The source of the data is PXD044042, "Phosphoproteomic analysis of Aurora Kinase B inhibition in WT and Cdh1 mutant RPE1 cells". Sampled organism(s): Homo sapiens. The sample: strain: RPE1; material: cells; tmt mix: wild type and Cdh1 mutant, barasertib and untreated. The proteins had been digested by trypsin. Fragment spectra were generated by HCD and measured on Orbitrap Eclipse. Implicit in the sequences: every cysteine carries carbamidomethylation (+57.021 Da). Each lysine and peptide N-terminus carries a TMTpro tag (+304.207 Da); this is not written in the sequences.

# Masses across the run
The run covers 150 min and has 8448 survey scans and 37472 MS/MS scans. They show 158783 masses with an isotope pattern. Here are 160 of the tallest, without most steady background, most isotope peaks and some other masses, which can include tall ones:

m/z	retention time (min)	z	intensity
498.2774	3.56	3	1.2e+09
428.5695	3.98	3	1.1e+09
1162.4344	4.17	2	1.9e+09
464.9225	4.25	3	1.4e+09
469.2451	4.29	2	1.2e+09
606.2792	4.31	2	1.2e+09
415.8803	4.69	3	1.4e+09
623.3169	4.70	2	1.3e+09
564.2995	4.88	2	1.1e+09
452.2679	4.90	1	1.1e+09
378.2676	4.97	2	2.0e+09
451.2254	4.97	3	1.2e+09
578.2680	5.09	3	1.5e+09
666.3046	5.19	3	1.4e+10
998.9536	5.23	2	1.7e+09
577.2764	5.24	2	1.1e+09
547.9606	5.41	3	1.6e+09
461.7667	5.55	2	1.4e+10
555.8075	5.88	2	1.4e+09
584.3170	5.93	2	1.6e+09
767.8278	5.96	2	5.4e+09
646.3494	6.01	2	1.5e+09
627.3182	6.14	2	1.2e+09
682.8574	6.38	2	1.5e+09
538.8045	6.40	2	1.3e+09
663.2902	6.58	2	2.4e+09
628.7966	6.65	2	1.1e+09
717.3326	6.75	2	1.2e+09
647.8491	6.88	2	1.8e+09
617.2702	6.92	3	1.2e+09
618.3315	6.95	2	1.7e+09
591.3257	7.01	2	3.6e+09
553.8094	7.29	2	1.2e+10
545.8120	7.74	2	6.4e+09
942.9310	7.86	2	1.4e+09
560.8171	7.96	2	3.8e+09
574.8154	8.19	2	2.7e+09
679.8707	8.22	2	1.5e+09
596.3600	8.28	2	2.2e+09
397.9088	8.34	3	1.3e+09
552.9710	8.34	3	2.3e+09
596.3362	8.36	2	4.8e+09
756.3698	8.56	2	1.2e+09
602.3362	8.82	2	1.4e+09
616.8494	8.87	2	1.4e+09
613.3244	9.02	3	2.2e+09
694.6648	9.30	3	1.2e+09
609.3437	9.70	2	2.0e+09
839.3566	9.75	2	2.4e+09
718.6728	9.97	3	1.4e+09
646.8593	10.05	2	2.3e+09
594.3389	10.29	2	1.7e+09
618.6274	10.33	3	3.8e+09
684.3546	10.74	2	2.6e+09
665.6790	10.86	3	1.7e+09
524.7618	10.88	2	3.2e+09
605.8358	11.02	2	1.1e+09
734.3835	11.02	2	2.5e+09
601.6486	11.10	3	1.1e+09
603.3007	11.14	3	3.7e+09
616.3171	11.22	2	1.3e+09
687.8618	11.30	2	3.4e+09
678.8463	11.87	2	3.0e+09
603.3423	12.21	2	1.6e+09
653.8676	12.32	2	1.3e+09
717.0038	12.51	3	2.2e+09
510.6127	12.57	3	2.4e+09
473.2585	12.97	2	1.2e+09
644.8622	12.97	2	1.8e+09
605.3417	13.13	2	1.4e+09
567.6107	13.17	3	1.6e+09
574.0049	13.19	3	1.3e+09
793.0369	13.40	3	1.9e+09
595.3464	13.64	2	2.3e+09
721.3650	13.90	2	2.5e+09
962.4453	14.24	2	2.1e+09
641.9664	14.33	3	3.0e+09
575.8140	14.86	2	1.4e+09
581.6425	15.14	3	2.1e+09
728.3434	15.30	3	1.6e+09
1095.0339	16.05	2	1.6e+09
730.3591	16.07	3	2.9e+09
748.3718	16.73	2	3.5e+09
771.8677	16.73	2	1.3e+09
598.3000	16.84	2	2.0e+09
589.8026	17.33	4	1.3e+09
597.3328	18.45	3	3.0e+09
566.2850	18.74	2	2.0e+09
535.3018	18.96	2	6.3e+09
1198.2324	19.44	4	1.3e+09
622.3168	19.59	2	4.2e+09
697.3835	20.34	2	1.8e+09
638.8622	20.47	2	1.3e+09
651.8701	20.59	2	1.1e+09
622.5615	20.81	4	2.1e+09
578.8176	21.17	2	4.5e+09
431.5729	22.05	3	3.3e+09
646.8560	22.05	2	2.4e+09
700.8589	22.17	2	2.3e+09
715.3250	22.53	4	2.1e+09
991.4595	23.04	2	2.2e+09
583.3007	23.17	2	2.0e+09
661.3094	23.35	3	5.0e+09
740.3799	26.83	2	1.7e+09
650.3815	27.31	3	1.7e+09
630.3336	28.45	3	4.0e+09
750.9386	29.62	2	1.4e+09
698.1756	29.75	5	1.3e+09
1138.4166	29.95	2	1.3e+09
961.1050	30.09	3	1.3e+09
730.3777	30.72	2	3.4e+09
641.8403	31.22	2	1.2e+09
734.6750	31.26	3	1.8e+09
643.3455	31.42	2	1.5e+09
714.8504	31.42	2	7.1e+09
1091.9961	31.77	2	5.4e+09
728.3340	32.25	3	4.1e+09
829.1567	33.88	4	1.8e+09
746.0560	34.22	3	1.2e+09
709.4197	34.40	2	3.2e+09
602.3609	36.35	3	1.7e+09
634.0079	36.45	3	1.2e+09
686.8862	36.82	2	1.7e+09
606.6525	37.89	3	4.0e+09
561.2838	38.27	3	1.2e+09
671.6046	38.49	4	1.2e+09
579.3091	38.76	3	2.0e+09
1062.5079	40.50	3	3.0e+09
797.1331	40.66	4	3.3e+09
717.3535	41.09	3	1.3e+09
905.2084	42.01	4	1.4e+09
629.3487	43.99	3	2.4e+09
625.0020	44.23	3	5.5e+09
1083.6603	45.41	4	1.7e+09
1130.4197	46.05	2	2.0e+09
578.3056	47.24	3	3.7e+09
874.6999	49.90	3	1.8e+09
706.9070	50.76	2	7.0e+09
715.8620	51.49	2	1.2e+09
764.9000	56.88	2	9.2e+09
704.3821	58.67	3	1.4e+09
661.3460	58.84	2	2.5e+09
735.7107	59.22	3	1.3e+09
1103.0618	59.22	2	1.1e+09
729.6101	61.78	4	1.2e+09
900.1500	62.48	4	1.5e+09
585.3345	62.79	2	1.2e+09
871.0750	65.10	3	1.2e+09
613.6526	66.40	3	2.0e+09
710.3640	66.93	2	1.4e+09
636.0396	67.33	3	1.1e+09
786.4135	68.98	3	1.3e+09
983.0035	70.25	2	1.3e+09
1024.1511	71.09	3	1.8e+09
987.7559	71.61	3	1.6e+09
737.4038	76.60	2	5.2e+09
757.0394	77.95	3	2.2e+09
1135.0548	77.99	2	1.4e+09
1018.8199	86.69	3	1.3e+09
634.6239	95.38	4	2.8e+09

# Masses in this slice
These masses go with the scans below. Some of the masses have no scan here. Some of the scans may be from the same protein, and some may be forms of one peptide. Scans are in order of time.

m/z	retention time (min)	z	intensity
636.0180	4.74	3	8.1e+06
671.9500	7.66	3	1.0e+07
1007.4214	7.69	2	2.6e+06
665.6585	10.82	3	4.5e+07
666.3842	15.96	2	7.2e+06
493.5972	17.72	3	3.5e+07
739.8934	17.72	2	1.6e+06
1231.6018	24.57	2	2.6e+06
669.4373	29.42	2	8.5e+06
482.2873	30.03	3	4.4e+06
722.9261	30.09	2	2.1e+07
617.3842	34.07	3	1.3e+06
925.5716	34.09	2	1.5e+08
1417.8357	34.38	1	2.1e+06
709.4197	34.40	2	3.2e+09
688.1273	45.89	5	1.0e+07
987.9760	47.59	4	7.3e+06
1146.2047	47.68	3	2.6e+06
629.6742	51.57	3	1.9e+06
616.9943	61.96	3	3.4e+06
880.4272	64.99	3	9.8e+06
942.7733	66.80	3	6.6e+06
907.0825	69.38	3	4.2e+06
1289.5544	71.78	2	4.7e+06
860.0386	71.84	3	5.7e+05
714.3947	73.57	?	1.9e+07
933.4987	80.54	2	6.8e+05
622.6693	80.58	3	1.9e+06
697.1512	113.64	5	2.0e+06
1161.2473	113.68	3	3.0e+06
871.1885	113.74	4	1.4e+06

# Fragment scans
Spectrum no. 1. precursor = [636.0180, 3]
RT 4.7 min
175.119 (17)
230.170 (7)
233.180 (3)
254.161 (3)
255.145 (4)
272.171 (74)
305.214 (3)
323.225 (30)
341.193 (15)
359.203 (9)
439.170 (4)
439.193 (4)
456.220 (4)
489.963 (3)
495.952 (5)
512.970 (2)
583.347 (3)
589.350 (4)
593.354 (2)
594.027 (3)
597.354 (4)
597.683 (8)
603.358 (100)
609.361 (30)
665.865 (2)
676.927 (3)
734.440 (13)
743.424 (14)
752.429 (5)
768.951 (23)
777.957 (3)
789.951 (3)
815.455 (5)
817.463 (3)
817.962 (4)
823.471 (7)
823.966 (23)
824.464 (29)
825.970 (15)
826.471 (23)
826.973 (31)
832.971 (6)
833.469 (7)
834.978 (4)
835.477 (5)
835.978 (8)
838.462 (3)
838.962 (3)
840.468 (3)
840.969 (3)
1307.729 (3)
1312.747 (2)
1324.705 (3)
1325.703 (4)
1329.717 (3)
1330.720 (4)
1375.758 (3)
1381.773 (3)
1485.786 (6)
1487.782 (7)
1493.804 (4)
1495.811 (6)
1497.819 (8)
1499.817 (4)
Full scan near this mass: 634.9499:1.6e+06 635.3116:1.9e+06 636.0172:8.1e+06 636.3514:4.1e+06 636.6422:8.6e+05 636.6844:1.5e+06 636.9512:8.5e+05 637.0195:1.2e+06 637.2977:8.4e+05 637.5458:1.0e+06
Proposed peptide: none found

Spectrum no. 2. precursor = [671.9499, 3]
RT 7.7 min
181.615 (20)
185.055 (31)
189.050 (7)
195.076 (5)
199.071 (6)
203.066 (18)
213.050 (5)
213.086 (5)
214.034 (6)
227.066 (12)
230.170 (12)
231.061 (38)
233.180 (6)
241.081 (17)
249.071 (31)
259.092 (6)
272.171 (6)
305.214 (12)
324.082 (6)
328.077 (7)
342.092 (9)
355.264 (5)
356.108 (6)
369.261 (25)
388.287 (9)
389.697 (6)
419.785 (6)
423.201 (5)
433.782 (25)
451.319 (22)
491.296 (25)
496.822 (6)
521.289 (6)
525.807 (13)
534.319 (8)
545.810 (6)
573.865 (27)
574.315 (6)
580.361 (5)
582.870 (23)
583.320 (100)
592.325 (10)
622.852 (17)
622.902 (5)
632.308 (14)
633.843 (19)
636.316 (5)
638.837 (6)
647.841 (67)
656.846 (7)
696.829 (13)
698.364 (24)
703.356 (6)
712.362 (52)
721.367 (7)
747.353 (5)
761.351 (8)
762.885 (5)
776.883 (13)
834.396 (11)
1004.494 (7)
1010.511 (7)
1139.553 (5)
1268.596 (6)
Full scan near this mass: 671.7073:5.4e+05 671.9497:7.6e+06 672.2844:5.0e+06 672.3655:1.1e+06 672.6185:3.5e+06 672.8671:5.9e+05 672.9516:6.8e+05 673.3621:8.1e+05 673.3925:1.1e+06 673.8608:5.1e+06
Proposed peptide: KEDS[Phospho]DEEEDDD (prob. 0.99)
Peak identities:
m/z 249.071: y2
m/z 369.261: b1++
m/z 433.782: b2++
m/z 491.296: b3++
m/z 632.308: b5++
m/z 696.829: b6++
m/z 761.351: b7++
m/z 231.061: y2-H2O
m/z 525.807: b4-H3PO4++
m/z 583.320: b5-H3PO4++
m/z 647.841: b6-H3PO4++
m/z 712.362: b7-H3PO4++
m/z 776.883: b8-H3PO4++
m/z 834.396: b9-H3PO4++
m/z 241.081: internal-EE-H2O
m/z 259.092: internal-EE
m/z 305.214: cleaved tag

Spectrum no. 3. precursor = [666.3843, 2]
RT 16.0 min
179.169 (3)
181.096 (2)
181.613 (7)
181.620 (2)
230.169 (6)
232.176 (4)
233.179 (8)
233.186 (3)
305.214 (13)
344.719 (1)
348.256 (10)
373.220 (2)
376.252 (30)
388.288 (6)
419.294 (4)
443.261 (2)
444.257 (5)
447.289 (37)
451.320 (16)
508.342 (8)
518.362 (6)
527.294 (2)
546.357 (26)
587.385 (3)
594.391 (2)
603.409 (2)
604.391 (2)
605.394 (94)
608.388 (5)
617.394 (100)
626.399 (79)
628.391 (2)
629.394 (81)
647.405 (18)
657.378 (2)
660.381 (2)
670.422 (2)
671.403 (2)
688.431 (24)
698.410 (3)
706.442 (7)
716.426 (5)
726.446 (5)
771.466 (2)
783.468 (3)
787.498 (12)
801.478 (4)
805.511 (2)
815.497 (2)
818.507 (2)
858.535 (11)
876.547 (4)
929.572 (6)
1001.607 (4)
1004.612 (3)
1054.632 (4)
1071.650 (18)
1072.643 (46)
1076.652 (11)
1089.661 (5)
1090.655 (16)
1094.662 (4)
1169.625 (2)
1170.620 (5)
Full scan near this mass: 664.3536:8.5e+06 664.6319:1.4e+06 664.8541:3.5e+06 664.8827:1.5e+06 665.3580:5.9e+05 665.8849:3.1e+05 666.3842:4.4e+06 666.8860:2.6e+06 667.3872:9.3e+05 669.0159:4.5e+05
Proposed peptide: AAVT[Phospho]PGK (prob. 0.99)
Peak identities:
m/z 451.320: y1
m/z 508.342: y2
m/z 605.394: y3
m/z 376.252: b1
m/z 447.289: b2
m/z 546.357: b3
m/z 587.385: y3-H2O
m/z 688.431: y4-H3PO4
m/z 344.719: y4-H3PO4++
m/z 787.498: y5-H3PO4
m/z 858.535: y6-H3PO4
m/z 629.394: b4-H3PO4
m/z 726.446: b5-H3PO4
m/z 783.468: b6-H3PO4
m/z 348.256: a1
m/z 419.294: a2
m/z 518.362: a3
m/z 617.394: p-H3PO4++
m/z 657.378: p-H2O++
m/z 305.214: cleaved tag

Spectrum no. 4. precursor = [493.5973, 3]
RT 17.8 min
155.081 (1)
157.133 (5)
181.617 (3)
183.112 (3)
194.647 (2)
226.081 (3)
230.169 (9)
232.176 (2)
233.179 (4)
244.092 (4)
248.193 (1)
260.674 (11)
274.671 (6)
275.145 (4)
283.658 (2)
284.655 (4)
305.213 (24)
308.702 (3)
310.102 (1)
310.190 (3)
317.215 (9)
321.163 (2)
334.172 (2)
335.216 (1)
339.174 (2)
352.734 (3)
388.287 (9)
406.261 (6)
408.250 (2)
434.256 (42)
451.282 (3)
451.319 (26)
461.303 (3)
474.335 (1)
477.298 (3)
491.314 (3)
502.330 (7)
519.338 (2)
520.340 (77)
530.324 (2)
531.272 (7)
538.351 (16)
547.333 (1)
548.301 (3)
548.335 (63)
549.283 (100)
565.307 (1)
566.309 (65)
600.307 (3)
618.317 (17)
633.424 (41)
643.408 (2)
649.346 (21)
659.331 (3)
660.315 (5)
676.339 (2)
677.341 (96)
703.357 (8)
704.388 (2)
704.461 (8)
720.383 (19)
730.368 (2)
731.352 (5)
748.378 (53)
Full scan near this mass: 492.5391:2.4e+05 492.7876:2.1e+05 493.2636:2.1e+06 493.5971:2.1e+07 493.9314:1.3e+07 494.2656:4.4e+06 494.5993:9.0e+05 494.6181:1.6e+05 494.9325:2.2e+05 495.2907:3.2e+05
Proposed peptide: EDQALS[Phospho]K (prob. 0.99)
Peak identities:
m/z 451.319: y1
m/z 618.317: y2
m/z 434.256: b1
m/z 549.283: b2
m/z 677.341: b3
m/z 748.378: b4
m/z 520.340: y2-H3PO4
m/z 600.307: y2-H2O
m/z 260.674: y2-H3PO4++
m/z 633.424: y3-H3PO4
m/z 317.215: y3-H3PO4++
m/z 704.461: y4-H3PO4
m/z 352.734: y4-H3PO4++
m/z 531.272: b2-H2O
m/z 659.331: b3-H2O
m/z 660.315: b3-NH3
m/z 730.368: b4-H2O
m/z 731.352: b4-NH3
m/z 406.261: a1
m/z 649.346: a3
m/z 720.383: a4
m/z 244.092: internal-DQ
m/z 305.213: cleaved tag

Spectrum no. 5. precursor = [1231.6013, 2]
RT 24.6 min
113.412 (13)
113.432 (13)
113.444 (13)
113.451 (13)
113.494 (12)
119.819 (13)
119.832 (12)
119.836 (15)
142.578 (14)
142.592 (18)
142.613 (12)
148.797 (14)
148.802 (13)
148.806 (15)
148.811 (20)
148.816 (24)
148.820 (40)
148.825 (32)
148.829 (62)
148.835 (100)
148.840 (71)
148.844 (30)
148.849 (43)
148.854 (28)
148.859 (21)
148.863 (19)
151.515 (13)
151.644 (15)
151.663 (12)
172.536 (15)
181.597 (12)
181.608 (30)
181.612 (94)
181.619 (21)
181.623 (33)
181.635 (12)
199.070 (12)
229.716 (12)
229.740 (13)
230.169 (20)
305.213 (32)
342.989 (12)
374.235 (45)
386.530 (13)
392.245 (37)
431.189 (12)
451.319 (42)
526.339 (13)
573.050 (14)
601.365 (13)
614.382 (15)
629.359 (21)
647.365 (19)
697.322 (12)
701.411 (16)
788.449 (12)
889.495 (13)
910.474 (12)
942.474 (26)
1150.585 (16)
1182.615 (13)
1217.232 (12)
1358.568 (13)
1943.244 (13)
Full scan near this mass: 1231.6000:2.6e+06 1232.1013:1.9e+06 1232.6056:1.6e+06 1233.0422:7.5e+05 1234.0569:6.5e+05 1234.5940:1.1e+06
Proposed peptide: SPSAPAAT[Phospho]SSASSSTSSYK (prob. 0.40) or SPSAPAATS[Phospho]SASSSTSSYK (prob. 0.25) or SPSAPAATSS[Phospho]ASSSTSSYK (prob. 0.15)
The site of the modification is ambiguous.
Peak identities, taking the likeliest candidate:
m/z 451.319: y1
m/z 614.382: y2
m/z 701.411: y3
m/z 788.449: y4
m/z 889.495: y5
m/z 1150.585: y8
m/z 392.245: b1
m/z 647.365: b4
m/z 629.359: b4-H2O
m/z 1182.615: p-H3PO4++
m/z 305.213: cleaved tag

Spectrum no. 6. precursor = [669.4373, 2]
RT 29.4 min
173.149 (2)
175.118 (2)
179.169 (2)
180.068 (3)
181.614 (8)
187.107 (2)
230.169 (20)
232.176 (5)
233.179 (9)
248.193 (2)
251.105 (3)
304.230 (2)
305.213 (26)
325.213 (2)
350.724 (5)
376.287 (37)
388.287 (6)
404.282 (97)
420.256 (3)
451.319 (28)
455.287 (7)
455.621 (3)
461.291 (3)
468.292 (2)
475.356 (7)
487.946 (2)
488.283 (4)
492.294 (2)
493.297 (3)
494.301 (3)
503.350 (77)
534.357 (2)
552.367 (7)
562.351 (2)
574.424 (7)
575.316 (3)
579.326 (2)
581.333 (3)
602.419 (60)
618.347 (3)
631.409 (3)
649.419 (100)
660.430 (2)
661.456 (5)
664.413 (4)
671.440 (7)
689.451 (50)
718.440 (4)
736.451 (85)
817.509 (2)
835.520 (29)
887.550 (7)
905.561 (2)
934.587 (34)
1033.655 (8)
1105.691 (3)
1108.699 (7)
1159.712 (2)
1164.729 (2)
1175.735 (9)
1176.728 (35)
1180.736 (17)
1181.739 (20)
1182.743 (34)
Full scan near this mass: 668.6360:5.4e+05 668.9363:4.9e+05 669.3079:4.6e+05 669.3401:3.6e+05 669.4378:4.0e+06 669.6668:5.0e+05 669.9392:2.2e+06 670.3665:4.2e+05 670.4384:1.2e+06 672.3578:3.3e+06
Proposed peptide: VVVSPTK (prob. 0.99)
Peak identities:
m/z 451.319: y1
m/z 552.367: y2
m/z 649.419: y3
m/z 736.451: y4
m/z 835.520: y5
m/z 934.587: y6
m/z 404.282: b1
m/z 503.350: b2
m/z 602.419: b3
m/z 689.451: b4
m/z 887.550: b6
m/z 534.357: y2-H2O
m/z 631.409: y3-H2O
m/z 718.440: y4-H2O
m/z 817.509: y5-H2O
m/z 671.440: b4-H2O
m/z 376.287: a1
m/z 475.356: a2
m/z 574.424: a3
m/z 661.456: a4
m/z 660.430: p-H2O++
m/z 187.107: internal-VS
m/z 305.213: cleaved tag

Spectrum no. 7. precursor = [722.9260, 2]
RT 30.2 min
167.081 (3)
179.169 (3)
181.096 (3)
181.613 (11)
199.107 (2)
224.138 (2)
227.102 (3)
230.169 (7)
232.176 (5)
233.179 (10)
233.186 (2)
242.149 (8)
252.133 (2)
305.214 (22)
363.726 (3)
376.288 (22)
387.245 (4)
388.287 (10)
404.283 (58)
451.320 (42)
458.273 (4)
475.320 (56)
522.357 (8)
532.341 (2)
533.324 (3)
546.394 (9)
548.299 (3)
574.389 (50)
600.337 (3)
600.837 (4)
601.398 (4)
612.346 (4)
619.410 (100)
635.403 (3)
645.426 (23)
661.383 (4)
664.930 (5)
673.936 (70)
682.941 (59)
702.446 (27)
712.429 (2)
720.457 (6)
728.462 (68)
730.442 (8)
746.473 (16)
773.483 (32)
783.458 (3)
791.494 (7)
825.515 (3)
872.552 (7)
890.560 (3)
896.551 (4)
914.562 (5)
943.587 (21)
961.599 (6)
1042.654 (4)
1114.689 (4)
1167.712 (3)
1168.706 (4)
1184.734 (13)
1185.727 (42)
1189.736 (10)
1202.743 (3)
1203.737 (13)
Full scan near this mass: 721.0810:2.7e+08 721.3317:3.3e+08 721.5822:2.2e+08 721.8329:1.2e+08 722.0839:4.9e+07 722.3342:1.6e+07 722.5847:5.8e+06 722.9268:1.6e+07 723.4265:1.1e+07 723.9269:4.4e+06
Proposed peptide: VAVAT[Phospho]PAK (prob. 0.99)
Peak identities:
m/z 451.320: y1
m/z 522.357: y2
m/z 619.410: y3
m/z 404.283: b1
m/z 475.320: b2
m/z 574.389: b3
m/z 645.426: b4
m/z 601.398: y3-H2O
m/z 702.446: y4-H3PO4
m/z 773.483: y5-H3PO4
m/z 387.245: y5-H3PO4++
m/z 872.552: y6-H3PO4
m/z 943.587: y7-H3PO4
m/z 728.462: b5-H3PO4
m/z 825.515: b6-H3PO4
m/z 896.551: b7-H3PO4
m/z 376.288: a1
m/z 546.394: a3
m/z 673.936: p-H3PO4++
m/z 242.149: internal-AVA
m/z 305.214: cleaved tag

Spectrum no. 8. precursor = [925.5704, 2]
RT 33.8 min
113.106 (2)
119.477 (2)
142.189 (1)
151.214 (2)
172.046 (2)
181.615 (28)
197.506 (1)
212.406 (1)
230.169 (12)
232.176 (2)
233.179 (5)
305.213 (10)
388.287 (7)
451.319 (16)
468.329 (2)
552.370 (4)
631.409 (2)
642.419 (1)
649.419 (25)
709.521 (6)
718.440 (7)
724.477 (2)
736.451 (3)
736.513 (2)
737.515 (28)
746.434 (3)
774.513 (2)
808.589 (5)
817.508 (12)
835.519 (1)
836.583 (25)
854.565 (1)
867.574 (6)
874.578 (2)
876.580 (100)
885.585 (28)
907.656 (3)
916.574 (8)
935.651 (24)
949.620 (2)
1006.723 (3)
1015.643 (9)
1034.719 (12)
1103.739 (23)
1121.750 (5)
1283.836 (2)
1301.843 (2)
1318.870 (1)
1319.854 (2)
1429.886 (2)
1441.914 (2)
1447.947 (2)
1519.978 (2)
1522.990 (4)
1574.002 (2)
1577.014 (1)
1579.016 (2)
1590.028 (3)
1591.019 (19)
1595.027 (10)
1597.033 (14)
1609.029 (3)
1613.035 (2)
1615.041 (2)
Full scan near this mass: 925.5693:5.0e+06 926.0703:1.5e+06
Relative to scan 6, this peptide measures about 512.27 Da heavier. The peaks in common include scan 6's y1, y2 and y3.
Proposed peptide: KVVVS[Phospho]PTK (prob. 0.99)
Peak identities:
m/z 451.319: y1
m/z 552.370: y2
m/z 649.419: y3
m/z 737.515: b1
m/z 836.583: b2
m/z 935.651: b3
m/z 1034.719: b4
m/z 631.409: y3-H2O
m/z 718.440: y4-H3PO4
m/z 817.508: y5-H3PO4
m/z 1015.643: y7-H3PO4
m/z 1103.739: b5-H3PO4
m/z 1301.843: b7-H3PO4
m/z 709.521: a1
m/z 808.589: a2
m/z 907.656: a3
m/z 1006.723: a4
m/z 876.580: p-H3PO4++
m/z 305.213: cleaved tag

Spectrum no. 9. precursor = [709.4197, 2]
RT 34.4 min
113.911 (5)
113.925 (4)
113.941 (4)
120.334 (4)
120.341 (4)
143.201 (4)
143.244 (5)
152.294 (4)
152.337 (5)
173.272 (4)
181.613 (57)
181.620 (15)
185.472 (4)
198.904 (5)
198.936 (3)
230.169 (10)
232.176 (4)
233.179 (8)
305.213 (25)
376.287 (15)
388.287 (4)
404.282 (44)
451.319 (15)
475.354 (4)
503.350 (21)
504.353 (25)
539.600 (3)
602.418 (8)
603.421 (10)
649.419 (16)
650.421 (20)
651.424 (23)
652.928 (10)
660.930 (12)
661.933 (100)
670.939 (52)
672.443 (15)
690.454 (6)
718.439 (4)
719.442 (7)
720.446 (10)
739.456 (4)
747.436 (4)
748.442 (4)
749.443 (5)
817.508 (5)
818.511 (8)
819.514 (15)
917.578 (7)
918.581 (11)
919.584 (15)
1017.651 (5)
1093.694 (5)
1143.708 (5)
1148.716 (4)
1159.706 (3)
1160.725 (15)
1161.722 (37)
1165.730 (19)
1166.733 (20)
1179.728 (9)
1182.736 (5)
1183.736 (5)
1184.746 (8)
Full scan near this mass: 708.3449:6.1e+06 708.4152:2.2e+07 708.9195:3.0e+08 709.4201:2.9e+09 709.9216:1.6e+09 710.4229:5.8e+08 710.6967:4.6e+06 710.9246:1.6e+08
Against scan 6, this peptide measures about 79.96 Da heavier. Recurring here: scan 6's b1, b2, b3, y1 and y3.
Proposed peptide: VVVS[Phospho]PTK (prob. 0.90)
Peak identities:
m/z 451.319: y1
m/z 649.419: y3
m/z 404.282: b1
m/z 503.350: b2
m/z 602.418: b3
m/z 718.439: y4-H3PO4
m/z 817.508: y5-H3PO4
m/z 376.287: a1
m/z 475.354: a2
m/z 305.213: cleaved tag

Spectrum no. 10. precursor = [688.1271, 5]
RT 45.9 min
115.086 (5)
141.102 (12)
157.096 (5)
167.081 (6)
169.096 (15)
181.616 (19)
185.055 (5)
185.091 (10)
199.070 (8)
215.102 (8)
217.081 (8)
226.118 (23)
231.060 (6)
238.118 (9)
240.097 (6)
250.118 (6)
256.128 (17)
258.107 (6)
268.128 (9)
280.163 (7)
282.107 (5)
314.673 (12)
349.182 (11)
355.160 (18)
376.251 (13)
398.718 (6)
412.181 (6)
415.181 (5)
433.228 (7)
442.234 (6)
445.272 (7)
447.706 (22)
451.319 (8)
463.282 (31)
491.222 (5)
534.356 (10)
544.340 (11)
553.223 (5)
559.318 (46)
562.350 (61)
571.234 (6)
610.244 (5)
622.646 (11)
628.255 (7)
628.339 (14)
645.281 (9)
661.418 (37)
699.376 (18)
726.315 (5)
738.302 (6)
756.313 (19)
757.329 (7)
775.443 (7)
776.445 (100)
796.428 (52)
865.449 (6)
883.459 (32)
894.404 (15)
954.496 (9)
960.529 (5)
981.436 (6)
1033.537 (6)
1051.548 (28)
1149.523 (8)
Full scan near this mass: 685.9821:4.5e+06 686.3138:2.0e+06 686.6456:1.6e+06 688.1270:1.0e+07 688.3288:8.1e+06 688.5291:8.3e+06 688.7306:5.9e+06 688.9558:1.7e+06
Proposed peptide: ASVVDPSTESSPAPQEGSEQPASPAS[Phospho]PLSSR (prob. 0.90)
Peak identities:
m/z 349.182: y3
m/z 559.318: y5
m/z 280.163: y5++
m/z 726.315: y6
m/z 894.404: y8
m/z 447.706: y8++
m/z 981.436: y9
m/z 491.222: y9++
m/z 1149.523: y11
m/z 376.251: b1
m/z 463.282: b2
m/z 562.350: b3
m/z 661.418: b4
m/z 776.445: b5
m/z 960.529: b7
m/z 628.339: y6-H3PO4
m/z 314.673: y6-H3PO4++
m/z 699.376: y7-H3PO4
m/z 796.428: y8-H3PO4
m/z 398.718: y8-H3PO4++
m/z 883.459: y9-H3PO4
m/z 442.234: y9-H3PO4++
m/z 954.496: y10-H3PO4
m/z 1051.548: y11-H3PO4
m/z 445.272: b2-H2O
m/z 544.340: b3-H2O
m/z 534.356: a3
m/z 141.102: internal-PA-CO
m/z 157.096: internal-PS-CO
m/z 167.081: internal-PS-H2O
m/z 169.096: internal-PA
m/z 185.091: internal-PS
m/z 199.070: internal-ES-H2O
m/z 215.102: internal-VD
m/z 217.081: internal-ES
m/z 226.118: internal-PQ
m/z 238.118: internal-SPA-H2O
m/z 240.097: internal-QE-H2O
m/z 256.128: internal-SPA
m/z 258.107: internal-QE
m/z 355.160: internal-PQE
m/z 412.181: internal-PQEG
m/z 415.181: internal-PSTE
m/z 628.255: internal-PQEGSE

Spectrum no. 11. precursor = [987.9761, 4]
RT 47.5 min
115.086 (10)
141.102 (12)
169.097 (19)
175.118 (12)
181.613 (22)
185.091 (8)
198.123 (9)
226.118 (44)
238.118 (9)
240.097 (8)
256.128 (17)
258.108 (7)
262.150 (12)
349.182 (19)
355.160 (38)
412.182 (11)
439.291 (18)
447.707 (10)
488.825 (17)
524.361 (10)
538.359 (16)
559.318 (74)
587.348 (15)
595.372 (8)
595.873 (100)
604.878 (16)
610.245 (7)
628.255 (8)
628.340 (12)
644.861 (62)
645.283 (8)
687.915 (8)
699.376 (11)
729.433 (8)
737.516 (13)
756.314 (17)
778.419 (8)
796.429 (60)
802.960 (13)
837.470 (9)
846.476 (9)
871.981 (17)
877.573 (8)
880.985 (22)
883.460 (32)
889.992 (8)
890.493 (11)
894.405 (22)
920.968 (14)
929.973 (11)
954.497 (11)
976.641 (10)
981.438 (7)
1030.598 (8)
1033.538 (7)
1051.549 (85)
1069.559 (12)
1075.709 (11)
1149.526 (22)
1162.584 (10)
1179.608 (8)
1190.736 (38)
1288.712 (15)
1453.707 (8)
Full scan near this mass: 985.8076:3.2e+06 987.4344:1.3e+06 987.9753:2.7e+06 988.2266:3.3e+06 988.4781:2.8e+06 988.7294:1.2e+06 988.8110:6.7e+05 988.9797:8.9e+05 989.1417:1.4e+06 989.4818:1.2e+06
Against scan 10, this peptide measures about 512.28 Da heavier. The peaks in common include scan 10's y3, y5, y8, y8++, y9 and y11. Shifted by that mass: that scan's b5 to 1288.712 (b6 here).
Proposed peptide: KAS[Phospho]VVDPSTESSPAPQEGSEQPASPAS[Phospho]PLSSR (prob. 0.99)
Peak identities:
m/z 175.118: y1
m/z 262.150: y2
m/z 349.182: y3
m/z 559.318: y5
m/z 894.405: y8
m/z 447.707: y8++
m/z 981.438: y9
m/z 1149.526: y11
m/z 737.516: b1
m/z 587.348: b5++
m/z 1288.712: b6
m/z 644.861: b6++
m/z 628.340: y6-H3PO4
m/z 699.376: y7-H3PO4
m/z 796.429: y8-H3PO4
m/z 883.460: y9-H3PO4
m/z 954.497: y10-H3PO4
m/z 1051.549: y11-H3PO4
m/z 1179.608: y12-H3PO4
m/z 877.573: b3-H3PO4
m/z 439.291: b3-H3PO4++
m/z 976.641: b4-H3PO4
m/z 488.825: b4-H3PO4++
m/z 1075.709: b5-H3PO4
m/z 538.359: b5-H3PO4++
m/z 1190.736: b6-H3PO4
m/z 595.873: b6-H3PO4++
m/z 687.915: b8-H3PO4++
m/z 778.419: b9-H2O++
m/z 802.960: b10-H3PO4++
m/z 846.476: b11-H3PO4++
m/z 889.992: b12-H3PO4++
m/z 929.973: b12-H2O++
m/z 141.102: internal-PA-CO
m/z 169.097: internal-PA
m/z 185.091: internal-PS
m/z 198.123: internal-PQ-CO
m/z 226.118: internal-PQ
m/z 238.118: internal-SPA-H2O
m/z 240.097: internal-QE-H2O
m/z 256.128: internal-SPA
m/z 258.108: internal-QE
m/z 355.160: internal-PQE
m/z 412.182: internal-PQEG
m/z 628.255: internal-PQEGSE
m/z 890.493: b12-H3PO4++ iso1

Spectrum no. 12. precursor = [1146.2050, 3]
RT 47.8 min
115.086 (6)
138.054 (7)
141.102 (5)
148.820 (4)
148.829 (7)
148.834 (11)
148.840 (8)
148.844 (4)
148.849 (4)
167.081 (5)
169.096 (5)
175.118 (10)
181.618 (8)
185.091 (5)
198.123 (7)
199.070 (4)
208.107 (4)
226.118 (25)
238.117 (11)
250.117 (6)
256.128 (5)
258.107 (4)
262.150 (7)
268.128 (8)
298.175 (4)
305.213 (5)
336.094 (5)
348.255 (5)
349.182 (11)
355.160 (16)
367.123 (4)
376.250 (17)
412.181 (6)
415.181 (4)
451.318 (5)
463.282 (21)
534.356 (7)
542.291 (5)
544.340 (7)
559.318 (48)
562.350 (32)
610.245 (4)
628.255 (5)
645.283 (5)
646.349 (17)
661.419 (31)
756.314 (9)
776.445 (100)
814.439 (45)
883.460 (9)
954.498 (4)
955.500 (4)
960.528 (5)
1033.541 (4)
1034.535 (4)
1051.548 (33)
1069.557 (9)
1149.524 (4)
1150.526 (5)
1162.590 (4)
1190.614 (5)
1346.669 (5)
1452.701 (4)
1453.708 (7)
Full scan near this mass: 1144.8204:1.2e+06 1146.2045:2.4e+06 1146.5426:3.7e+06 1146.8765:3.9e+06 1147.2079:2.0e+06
Same neutral mass as scan 10, in a different charge state, but 2 min later. A modification may sit on another residue here, which would move the fragments between the two sites. The peaks in common include scan 10's b2, b3, b4, b5, b7, y3, y5 and y11.
Proposed peptide: ASVVDPSTESSPAPQEGSEQPAS[Phospho]PASPLSSR (prob. 0.99)
Peak identities:
m/z 175.118: y1
m/z 262.150: y2
m/z 349.182: y3
m/z 559.318: y5
m/z 646.349: y6
m/z 814.439: y8
m/z 1149.524: y11
m/z 376.250: b1
m/z 463.282: b2
m/z 562.350: b3
m/z 661.419: b4
m/z 776.445: b5
m/z 960.528: b7
m/z 1190.614: b9
m/z 542.291: y5-NH3
m/z 883.460: y9-H3PO4
m/z 954.498: y10-H3PO4
m/z 1051.548: y11-H3PO4
m/z 1452.701: y15-H3PO4
m/z 544.340: b3-H2O
m/z 1346.669: b11-H2O
m/z 348.255: a1
m/z 534.356: a3
m/z 141.102: internal-PA-CO
m/z 167.081: internal-PS-H2O
m/z 169.096: internal-PA
m/z 185.091: internal-PS
m/z 198.123: internal-PQ-CO
m/z 226.118: internal-PQ
m/z 238.117: internal-SPA-H2O
m/z 256.128: internal-SPA
m/z 258.107: internal-QE
m/z 298.175: internal-SPL
m/z 336.094: internal-PAS[Phospho]
m/z 355.160: internal-PQE
m/z 412.181: internal-PQEG
m/z 415.181: internal-PSTE
m/z 628.255: internal-PQEGSE
m/z 305.213: cleaved tag
m/z 955.500: y10-H3PO4 iso1
m/z 1150.526: y11 iso1

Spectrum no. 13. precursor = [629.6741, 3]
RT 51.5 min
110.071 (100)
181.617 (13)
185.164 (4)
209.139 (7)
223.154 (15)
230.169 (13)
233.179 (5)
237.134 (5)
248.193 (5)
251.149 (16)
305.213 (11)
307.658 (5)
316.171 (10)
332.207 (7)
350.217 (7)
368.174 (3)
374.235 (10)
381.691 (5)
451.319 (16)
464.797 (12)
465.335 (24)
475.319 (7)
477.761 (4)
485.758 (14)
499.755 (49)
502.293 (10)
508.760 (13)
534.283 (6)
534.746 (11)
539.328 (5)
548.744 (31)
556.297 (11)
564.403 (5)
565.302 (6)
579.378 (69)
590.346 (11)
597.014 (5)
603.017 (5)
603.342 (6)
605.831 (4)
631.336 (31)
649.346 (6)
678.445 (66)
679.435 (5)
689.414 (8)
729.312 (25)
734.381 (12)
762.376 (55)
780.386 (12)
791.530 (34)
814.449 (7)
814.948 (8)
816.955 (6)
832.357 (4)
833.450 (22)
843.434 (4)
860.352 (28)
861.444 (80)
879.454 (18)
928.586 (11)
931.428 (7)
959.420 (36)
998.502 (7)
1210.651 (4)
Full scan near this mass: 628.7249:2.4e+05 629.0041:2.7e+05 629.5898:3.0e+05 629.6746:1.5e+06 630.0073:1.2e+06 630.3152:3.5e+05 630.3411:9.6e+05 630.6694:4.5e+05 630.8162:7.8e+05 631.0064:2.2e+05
Proposed peptide: no reliable match

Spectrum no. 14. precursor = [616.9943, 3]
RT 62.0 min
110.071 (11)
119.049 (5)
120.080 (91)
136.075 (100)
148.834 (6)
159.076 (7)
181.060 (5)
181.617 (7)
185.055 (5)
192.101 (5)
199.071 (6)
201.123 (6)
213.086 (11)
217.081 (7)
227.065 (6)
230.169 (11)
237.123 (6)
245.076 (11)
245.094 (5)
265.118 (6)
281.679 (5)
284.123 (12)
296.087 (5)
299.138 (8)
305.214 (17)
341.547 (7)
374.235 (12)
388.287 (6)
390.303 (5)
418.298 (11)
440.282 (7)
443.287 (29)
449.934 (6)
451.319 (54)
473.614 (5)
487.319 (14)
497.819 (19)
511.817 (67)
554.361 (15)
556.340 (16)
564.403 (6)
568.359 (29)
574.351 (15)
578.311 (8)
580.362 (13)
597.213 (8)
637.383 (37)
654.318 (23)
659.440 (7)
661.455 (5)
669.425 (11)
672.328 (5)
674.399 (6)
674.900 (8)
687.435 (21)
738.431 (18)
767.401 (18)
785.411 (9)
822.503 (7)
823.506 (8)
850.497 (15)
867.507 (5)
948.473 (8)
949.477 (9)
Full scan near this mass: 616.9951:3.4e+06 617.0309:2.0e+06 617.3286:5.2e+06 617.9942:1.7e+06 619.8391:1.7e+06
Proposed peptide: S[Phospho]ISLYYTGEK (prob. 0.99)
Peak identities:
m/z 451.319: y1
m/z 580.362: y2
m/z 637.383: y3
m/z 738.431: y4
m/z 672.328: b3
m/z 785.411: b4
m/z 948.473: b5
m/z 281.679: y2-H2O++
m/z 487.319: b2-H3PO4
m/z 574.351: b3-H3PO4
m/z 654.318: b3-H2O
m/z 687.435: b4-H3PO4
m/z 767.401: b4-H2O
m/z 850.497: b5-H3PO4
m/z 136.075: immonium Y
m/z 305.214: cleaved tag
m/z 949.477: b5 iso1

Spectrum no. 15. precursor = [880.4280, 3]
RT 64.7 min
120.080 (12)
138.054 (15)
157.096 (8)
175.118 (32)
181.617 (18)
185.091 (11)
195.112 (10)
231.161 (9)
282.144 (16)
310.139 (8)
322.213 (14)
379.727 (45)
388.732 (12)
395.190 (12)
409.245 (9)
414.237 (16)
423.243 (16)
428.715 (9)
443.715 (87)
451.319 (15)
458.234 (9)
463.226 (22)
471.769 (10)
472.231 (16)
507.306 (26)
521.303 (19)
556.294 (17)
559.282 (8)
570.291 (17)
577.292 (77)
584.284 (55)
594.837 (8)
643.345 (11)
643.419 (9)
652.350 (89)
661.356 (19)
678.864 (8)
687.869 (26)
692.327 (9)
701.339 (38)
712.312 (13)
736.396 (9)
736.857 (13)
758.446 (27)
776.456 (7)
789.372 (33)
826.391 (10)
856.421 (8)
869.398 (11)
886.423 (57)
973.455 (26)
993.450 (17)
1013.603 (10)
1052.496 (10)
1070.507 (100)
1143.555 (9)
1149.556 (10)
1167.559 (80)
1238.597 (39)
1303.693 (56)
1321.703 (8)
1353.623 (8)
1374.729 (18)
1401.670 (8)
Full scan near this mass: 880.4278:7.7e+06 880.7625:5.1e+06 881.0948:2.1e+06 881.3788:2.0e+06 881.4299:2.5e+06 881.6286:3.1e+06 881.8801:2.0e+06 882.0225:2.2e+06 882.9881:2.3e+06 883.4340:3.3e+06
Proposed peptide: RLS[Phospho]DSPVFDAPPSPPDSLSDR (prob. 0.95)
Peak identities:
m/z 175.118: y1
m/z 577.292: y5
m/z 789.372: y7
m/z 395.190: y7++
m/z 886.423: y8
m/z 443.715: y8++
m/z 973.455: y9
m/z 1070.507: y10
m/z 1167.559: y11
m/z 584.284: y11++
m/z 1238.597: y12
m/z 1353.623: y13
m/z 231.161: b1++
m/z 856.421: b4
m/z 428.715: b4++
m/z 472.231: b5++
m/z 570.291: b7++
m/z 1401.670: b9
m/z 701.339: b9++
m/z 736.857: b10++
m/z 559.282: y5-H2O
m/z 869.398: y8-NH3
m/z 1052.496: y10-H2O
m/z 1149.556: y11-H2O
m/z 643.419: b3-H3PO4
m/z 322.213: b3-H3PO4++
m/z 758.446: b4-H3PO4
m/z 379.727: b4-H3PO4++
m/z 423.243: b5-H3PO4++
m/z 463.226: b5-H2O++
m/z 471.769: b6-H3PO4++
m/z 521.303: b7-H3PO4++
m/z 594.837: b8-H3PO4++
m/z 1303.693: b9-H3PO4
m/z 652.350: b9-H3PO4++
m/z 1374.729: b10-H3PO4
m/z 687.869: b10-H3PO4++
m/z 736.396: b11-H3PO4++
m/z 157.096: internal-SP-CO
m/z 185.091: internal-SP
m/z 195.112: internal-PP
m/z 282.144: internal-PPS
m/z 310.139: internal-PPD
m/z 120.080: immonium F

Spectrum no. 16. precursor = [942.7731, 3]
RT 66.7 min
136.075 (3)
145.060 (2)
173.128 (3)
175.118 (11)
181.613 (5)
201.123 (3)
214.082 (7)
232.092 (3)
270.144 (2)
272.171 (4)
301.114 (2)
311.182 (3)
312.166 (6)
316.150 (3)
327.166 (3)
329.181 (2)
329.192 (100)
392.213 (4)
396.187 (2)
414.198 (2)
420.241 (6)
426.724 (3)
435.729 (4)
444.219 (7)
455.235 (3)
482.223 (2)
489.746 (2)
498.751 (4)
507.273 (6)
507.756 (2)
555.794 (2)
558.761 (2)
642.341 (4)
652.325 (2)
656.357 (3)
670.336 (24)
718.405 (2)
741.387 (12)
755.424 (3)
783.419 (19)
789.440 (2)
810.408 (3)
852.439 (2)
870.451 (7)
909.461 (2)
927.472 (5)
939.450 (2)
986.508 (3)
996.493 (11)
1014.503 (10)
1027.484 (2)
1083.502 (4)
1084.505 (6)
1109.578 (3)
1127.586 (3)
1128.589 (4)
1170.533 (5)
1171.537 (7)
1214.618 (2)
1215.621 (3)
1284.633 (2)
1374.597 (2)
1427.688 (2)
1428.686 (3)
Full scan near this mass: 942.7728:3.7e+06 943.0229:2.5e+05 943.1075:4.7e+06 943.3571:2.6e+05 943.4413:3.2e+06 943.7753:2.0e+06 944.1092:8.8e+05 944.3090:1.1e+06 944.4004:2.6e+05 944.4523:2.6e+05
Proposed peptide: DSYLSGSLSSGSLSGSES[Phospho]PSLDPGR (prob. 0.95)
Peak identities:
m/z 175.118: y1
m/z 329.192: y3
m/z 444.219: y4
m/z 741.387: y7
m/z 420.241: b1
m/z 507.273: b2
m/z 670.336: b3
m/z 783.419: b4
m/z 870.451: b5
m/z 927.472: b6
m/z 1014.503: b7
m/z 1127.586: b8
m/z 1214.618: b9
m/z 311.182: y3-H2O
m/z 312.166: y3-NH3
m/z 810.408: y8-H3PO4
m/z 939.450: y9-H3PO4
m/z 1083.502: y11-H3PO4
m/z 1170.533: y12-H3PO4
m/z 652.325: b3-H2O
m/z 852.439: b5-H2O
m/z 909.461: b6-H2O
m/z 996.493: b7-H2O
m/z 1109.578: b8-H2O
m/z 1427.688: b12-H2O
m/z 642.341: a3
m/z 755.424: a4
m/z 986.508: a7
m/z 145.060: internal-SG
m/z 173.128: internal-LS-CO
m/z 201.123: internal-LS
m/z 214.082: internal-SGS-H2O
m/z 232.092: internal-SGS
m/z 316.150: internal-SLD
m/z 136.075: immonium Y
m/z 1128.589: b8 iso1
m/z 1171.537: y12-H3PO4 iso1
m/z 1215.621: b9 iso1
m/z 1428.686: b12-H2O iso1

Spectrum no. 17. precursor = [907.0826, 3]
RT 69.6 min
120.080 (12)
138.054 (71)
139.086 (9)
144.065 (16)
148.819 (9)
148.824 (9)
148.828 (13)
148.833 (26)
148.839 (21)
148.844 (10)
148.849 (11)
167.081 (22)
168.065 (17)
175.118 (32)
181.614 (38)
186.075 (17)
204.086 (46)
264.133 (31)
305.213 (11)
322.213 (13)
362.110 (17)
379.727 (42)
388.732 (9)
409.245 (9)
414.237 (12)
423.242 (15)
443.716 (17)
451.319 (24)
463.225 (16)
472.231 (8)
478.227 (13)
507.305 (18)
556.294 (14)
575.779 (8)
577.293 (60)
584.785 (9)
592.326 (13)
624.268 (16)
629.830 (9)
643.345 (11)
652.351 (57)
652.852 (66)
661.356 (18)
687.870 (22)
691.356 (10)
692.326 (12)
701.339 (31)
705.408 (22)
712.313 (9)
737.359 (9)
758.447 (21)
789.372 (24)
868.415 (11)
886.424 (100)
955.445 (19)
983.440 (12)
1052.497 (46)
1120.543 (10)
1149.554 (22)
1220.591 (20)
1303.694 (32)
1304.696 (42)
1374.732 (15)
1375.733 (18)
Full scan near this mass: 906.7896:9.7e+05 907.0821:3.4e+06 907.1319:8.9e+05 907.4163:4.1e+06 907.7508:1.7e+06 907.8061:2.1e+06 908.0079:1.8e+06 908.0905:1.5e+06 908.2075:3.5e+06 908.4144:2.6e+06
Compared with scan 15, this peptide measures about 79.96 Da heavier. Recurring here: scan 15's b5++, b9++, y1, y5, y7, y8 and y8++. Moved by the same mass, divided by the ion's charge: that scan's y11++ to 624.268.
Proposed peptide: RLS[Phospho]DSPVFDAPPS[Phospho]PPDSLSDR (prob. 0.95) or RLSDS[Phospho]PVFDAPPS[Phospho]PPDSLSDR (prob. 0.05)
The site of the modification is ambiguous.
Peak identities, taking the likeliest candidate:
m/z 175.118: y1
m/z 577.293: y5
m/z 692.326: y6
m/z 789.372: y7
m/z 886.424: y8
m/z 443.716: y8++
m/z 624.268: y11++
m/z 472.231: b5++
m/z 701.339: b9++
m/z 868.415: y8-H2O
m/z 955.445: y9-H3PO4
m/z 478.227: y9-H3PO4++
m/z 1052.497: y10-H3PO4
m/z 1149.554: y11-H3PO4
m/z 1220.591: y12-H3PO4
m/z 322.213: b3-H3PO4++
m/z 758.447: b4-H3PO4
m/z 379.727: b4-H3PO4++
m/z 423.242: b5-H3PO4++
m/z 463.225: b5-H2O++
m/z 1303.694: b9-H3PO4
m/z 652.351: b9-H3PO4++
m/z 1374.732: b10-H3PO4
m/z 687.870: b10-H3PO4++
m/z 362.110: internal-PPS[Phospho]
m/z 120.080: immonium F
m/z 305.213: cleaved tag
m/z 652.852: b9-H3PO4++ iso1
m/z 1304.696: b9-H3PO4 iso1
m/z 1375.733: b10-H3PO4 iso1

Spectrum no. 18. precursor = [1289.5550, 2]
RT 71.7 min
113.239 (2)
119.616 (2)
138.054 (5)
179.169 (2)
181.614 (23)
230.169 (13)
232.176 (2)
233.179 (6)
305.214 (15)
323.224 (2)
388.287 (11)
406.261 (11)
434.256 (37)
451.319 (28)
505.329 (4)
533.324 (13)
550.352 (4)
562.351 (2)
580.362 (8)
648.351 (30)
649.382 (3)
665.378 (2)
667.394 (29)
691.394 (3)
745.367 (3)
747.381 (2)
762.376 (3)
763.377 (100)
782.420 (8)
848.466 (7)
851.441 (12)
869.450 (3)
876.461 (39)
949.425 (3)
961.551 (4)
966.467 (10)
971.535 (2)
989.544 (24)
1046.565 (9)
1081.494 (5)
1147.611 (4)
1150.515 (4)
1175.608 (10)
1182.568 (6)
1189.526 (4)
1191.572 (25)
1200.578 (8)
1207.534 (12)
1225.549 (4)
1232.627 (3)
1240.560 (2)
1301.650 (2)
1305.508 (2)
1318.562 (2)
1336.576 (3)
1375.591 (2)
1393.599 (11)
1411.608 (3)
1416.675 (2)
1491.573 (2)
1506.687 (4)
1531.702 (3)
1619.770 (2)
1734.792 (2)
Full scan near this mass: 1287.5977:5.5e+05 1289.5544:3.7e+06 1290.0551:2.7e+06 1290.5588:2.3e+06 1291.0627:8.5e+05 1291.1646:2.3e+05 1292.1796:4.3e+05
Proposed peptide: EVDDILGEGS[Phospho]DDS[Phospho]DSEK (prob. 0.99)
Peak identities:
m/z 451.319: y1
m/z 580.362: y2
m/z 667.394: y3
m/z 782.420: y4
m/z 949.425: y5
m/z 434.256: b1
m/z 533.324: b2
m/z 648.351: b3
m/z 763.377: b4
m/z 876.461: b5
m/z 989.544: b6
m/z 1046.565: b7
m/z 1175.608: b8
m/z 1232.627: b9
m/z 562.351: y2-H2O
m/z 649.382: y3-H2O
m/z 851.441: y5-H3PO4
m/z 966.467: y6-H3PO4
m/z 1081.494: y7-H3PO4
m/z 1305.508: y9-H3PO4
m/z 1491.573: y11-H3PO4
m/z 745.367: b4-H2O
m/z 971.535: b6-H2O
m/z 1301.650: b10-H3PO4
m/z 1416.675: b11-H3PO4
m/z 1531.702: b12-H3PO4
m/z 406.261: a1
m/z 505.329: a2
m/z 848.466: a5
m/z 961.551: a6
m/z 1147.611: a8
m/z 1240.560: p-H3PO4++
m/z 305.214: cleaved tag

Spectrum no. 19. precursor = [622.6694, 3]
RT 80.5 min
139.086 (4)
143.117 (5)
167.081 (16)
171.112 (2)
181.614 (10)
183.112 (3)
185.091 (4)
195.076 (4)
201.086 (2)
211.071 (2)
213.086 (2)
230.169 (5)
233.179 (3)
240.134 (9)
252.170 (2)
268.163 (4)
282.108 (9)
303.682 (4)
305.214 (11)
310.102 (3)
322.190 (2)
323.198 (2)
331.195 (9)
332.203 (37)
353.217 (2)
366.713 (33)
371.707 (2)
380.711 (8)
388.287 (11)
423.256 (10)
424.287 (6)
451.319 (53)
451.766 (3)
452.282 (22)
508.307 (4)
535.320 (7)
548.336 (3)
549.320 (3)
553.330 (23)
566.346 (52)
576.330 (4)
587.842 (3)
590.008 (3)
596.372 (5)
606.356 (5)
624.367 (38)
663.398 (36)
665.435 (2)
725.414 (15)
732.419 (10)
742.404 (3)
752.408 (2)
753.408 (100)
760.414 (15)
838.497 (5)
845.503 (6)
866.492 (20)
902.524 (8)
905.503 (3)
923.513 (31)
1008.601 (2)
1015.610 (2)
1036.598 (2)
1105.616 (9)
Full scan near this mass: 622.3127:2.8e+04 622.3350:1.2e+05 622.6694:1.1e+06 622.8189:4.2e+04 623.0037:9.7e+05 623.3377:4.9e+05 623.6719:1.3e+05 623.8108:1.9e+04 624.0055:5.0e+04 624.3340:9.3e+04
Proposed peptide: FTAELGLS[Phospho]PDK (prob. 0.99)
Peak identities:
m/z 451.319: y1
m/z 566.346: y2
m/z 663.398: y3
m/z 332.203: y3++
m/z 452.282: b1
m/z 553.330: b2
m/z 624.367: b3
m/z 753.408: b4
m/z 866.492: b5
m/z 923.513: b6
m/z 1036.598: b7
m/z 548.336: y2-H2O
m/z 549.320: y2-NH3
m/z 323.198: y3-H2O++
m/z 732.419: y4-H3PO4
m/z 366.713: y4-H3PO4++
m/z 845.503: y5-H3PO4
m/z 423.256: y5-H3PO4++
m/z 902.524: y6-H3PO4
m/z 451.766: y6-H3PO4++
m/z 1015.610: y7-H3PO4
m/z 508.307: y7-H3PO4++
m/z 535.320: b2-H2O
m/z 606.356: b3-H2O
m/z 905.503: b6-H2O
m/z 1105.616: b8-H3PO4
m/z 424.287: a1
m/z 596.372: a3
m/z 725.414: a4
m/z 838.497: a5
m/z 1008.601: a7
m/z 590.008: p-H3PO4+++
m/z 143.117: internal-LG-CO
m/z 171.112: internal-LG
m/z 185.091: internal-PD-CO
m/z 201.086: internal-AE
m/z 213.086: internal-PD
m/z 305.214: cleaved tag

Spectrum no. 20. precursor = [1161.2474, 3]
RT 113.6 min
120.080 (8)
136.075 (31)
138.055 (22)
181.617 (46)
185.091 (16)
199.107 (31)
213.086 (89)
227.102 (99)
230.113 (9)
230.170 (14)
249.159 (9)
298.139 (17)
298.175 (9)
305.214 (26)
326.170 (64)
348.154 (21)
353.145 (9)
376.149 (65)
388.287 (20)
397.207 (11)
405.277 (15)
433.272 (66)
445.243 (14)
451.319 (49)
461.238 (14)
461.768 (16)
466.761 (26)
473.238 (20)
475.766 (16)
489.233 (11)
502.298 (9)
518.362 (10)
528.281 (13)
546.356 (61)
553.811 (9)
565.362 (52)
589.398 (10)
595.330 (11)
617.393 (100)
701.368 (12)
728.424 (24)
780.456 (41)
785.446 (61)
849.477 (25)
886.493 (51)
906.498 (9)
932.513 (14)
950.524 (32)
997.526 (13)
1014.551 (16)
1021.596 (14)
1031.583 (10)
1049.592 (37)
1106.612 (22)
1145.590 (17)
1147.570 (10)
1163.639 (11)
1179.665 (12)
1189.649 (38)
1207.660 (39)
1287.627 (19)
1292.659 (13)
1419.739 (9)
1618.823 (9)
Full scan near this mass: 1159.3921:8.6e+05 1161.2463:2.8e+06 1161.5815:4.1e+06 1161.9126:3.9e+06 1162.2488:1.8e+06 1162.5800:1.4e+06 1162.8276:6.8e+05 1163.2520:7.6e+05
Proposed peptide: QLAYS[Phospho]TVGTPDYIAPEVFMQTGYNK (prob. 0.95) or QLAYST[Phospho]VGTPDYIAPEVFMQTGYNK (prob. 0.05)
The site of the modification is ambiguous.
Peak identities, taking the likeliest candidate:
m/z 451.319: y1
m/z 565.362: y2
m/z 728.424: y3
m/z 785.446: y4
m/z 886.493: y5
m/z 1014.551: y6
m/z 1145.590: y7
m/z 1292.659: y8
m/z 433.272: b1
m/z 546.356: b2
m/z 617.393: b3
m/z 780.456: b4
m/z 1147.570: b7
m/z 997.526: y6-NH3
m/z 849.477: b5-H3PO4
m/z 950.524: b6-H3PO4
m/z 1049.592: b7-H3PO4
m/z 1106.612: b8-H3PO4
m/z 1207.660: b9-H3PO4
m/z 1287.627: b9-H2O
m/z 1419.739: b11-H3PO4
m/z 405.277: a1
m/z 518.362: a2
m/z 589.398: a3
m/z 185.091: internal-PD-CO
m/z 199.107: internal-TP
m/z 213.086: internal-PD
m/z 227.102: internal-PE
m/z 230.113: internal-QT
m/z 298.139: internal-APE
m/z 326.170: internal-PEV
m/z 376.149: internal-PDY
m/z 397.207: internal-APEV
m/z 445.243: internal-YIAP
m/z 473.238: internal-PEVF
m/z 489.233: internal-PDYI
m/z 120.080: immonium F
m/z 136.075: immonium Y
m/z 305.214: cleaved tag

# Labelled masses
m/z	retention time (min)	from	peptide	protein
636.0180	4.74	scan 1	not assigned	-
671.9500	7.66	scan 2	KEDS[Phospho]DEEEDDD	NCL
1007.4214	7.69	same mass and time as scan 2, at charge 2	KEDS[Phospho]DEEEDDD	NCL
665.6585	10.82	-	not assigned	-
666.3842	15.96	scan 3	AAVT[Phospho]PGK	NCL
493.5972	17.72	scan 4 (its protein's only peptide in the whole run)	EDQALS[Phospho]K	GEMIN8 (rests on one peptide)
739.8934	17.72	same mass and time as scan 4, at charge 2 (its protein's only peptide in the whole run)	EDQALS[Phospho]K	GEMIN8 (rests on one peptide)
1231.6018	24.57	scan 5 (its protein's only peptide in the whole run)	SPSAPAAT[Phospho]SSASSSTSSYK (only a guess)	LRRC41, if the peptide is right (rests on one peptide)
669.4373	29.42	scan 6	VVVSPTK	NCL
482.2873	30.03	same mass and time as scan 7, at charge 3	VAVAT[Phospho]PAK	NCL
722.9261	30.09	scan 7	VAVAT[Phospho]PAK	NCL
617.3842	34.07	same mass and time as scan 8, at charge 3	KVVVS[Phospho]PTK	NCL
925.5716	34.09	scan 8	KVVVS[Phospho]PTK	NCL
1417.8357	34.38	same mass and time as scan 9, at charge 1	VVVS[Phospho]PTK	NCL
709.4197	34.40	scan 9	VVVS[Phospho]PTK	NCL
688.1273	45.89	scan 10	ASVVDPSTESSPAPQEGSEQPASPAS[Phospho]PLSSR	TBC1D9B
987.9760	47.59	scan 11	KAS[Phospho]VVDPSTESSPAPQEGSEQPASPAS[Phospho]PLSSR	TBC1D9B
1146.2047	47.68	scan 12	ASVVDPSTESSPAPQEGSEQPAS[Phospho]PASPLSSR	TBC1D9B
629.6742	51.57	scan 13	not assigned	-
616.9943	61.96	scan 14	S[Phospho]ISLYYTGEK	NCL
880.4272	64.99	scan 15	RLS[Phospho]DSPVFDAPPSPPDSLSDR	ZFP36L2
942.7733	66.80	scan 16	DSYLSGSLSSGSLSGSES[Phospho]PSLDPGR	ZFP36L2
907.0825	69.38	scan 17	RLS[Phospho]DSPVFDAPPS[Phospho]PPDSLSDR (site uncertain)	ZFP36L2
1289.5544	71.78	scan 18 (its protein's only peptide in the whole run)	EVDDILGEGS[Phospho]DDS[Phospho]DSEK	CTDP1 (rests on one peptide)
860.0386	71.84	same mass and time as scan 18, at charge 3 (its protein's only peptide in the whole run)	EVDDILGEGS[Phospho]DDS[Phospho]DSEK	CTDP1 (rests on one peptide)
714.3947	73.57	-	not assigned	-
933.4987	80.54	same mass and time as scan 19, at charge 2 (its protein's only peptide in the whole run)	FTAELGLS[Phospho]PDK	HIC1 (rests on one peptide)
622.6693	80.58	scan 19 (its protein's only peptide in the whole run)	FTAELGLS[Phospho]PDK	HIC1 (rests on one peptide)
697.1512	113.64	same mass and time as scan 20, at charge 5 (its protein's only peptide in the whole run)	QLAYS[Phospho]TVGTPDYIAPEVFMQTGYNK (site uncertain)	STK38L (rests on one peptide)
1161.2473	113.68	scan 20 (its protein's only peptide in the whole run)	QLAYS[Phospho]TVGTPDYIAPEVFMQTGYNK (site uncertain)	STK38L (rests on one peptide)
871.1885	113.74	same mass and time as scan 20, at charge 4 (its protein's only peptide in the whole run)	QLAYS[Phospho]TVGTPDYIAPEVFMQTGYNK (site uncertain)	STK38L (rests on one peptide)

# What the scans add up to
- Scans 2, 3, 6, 7, 8, 9 and 14: 6 peptides of Nucleolin (NCL, P19338). These scans cover residues 63-70, 72-79, 81-87, 142-152 and 458-467 of its 710 residues.
- Scans 10, 11 and 12: 2 peptides of TBC1 domain family member 9B (TBC1D9B, Q66K14). These scans cover residues 409-440 of its 1250 residues.
- Scans 15, 16 and 17: 2 peptides of mRNA decay activator protein ZFP36L2 (ZFP36L2, P47974). These scans cover residues 436-481 of its 494 residues.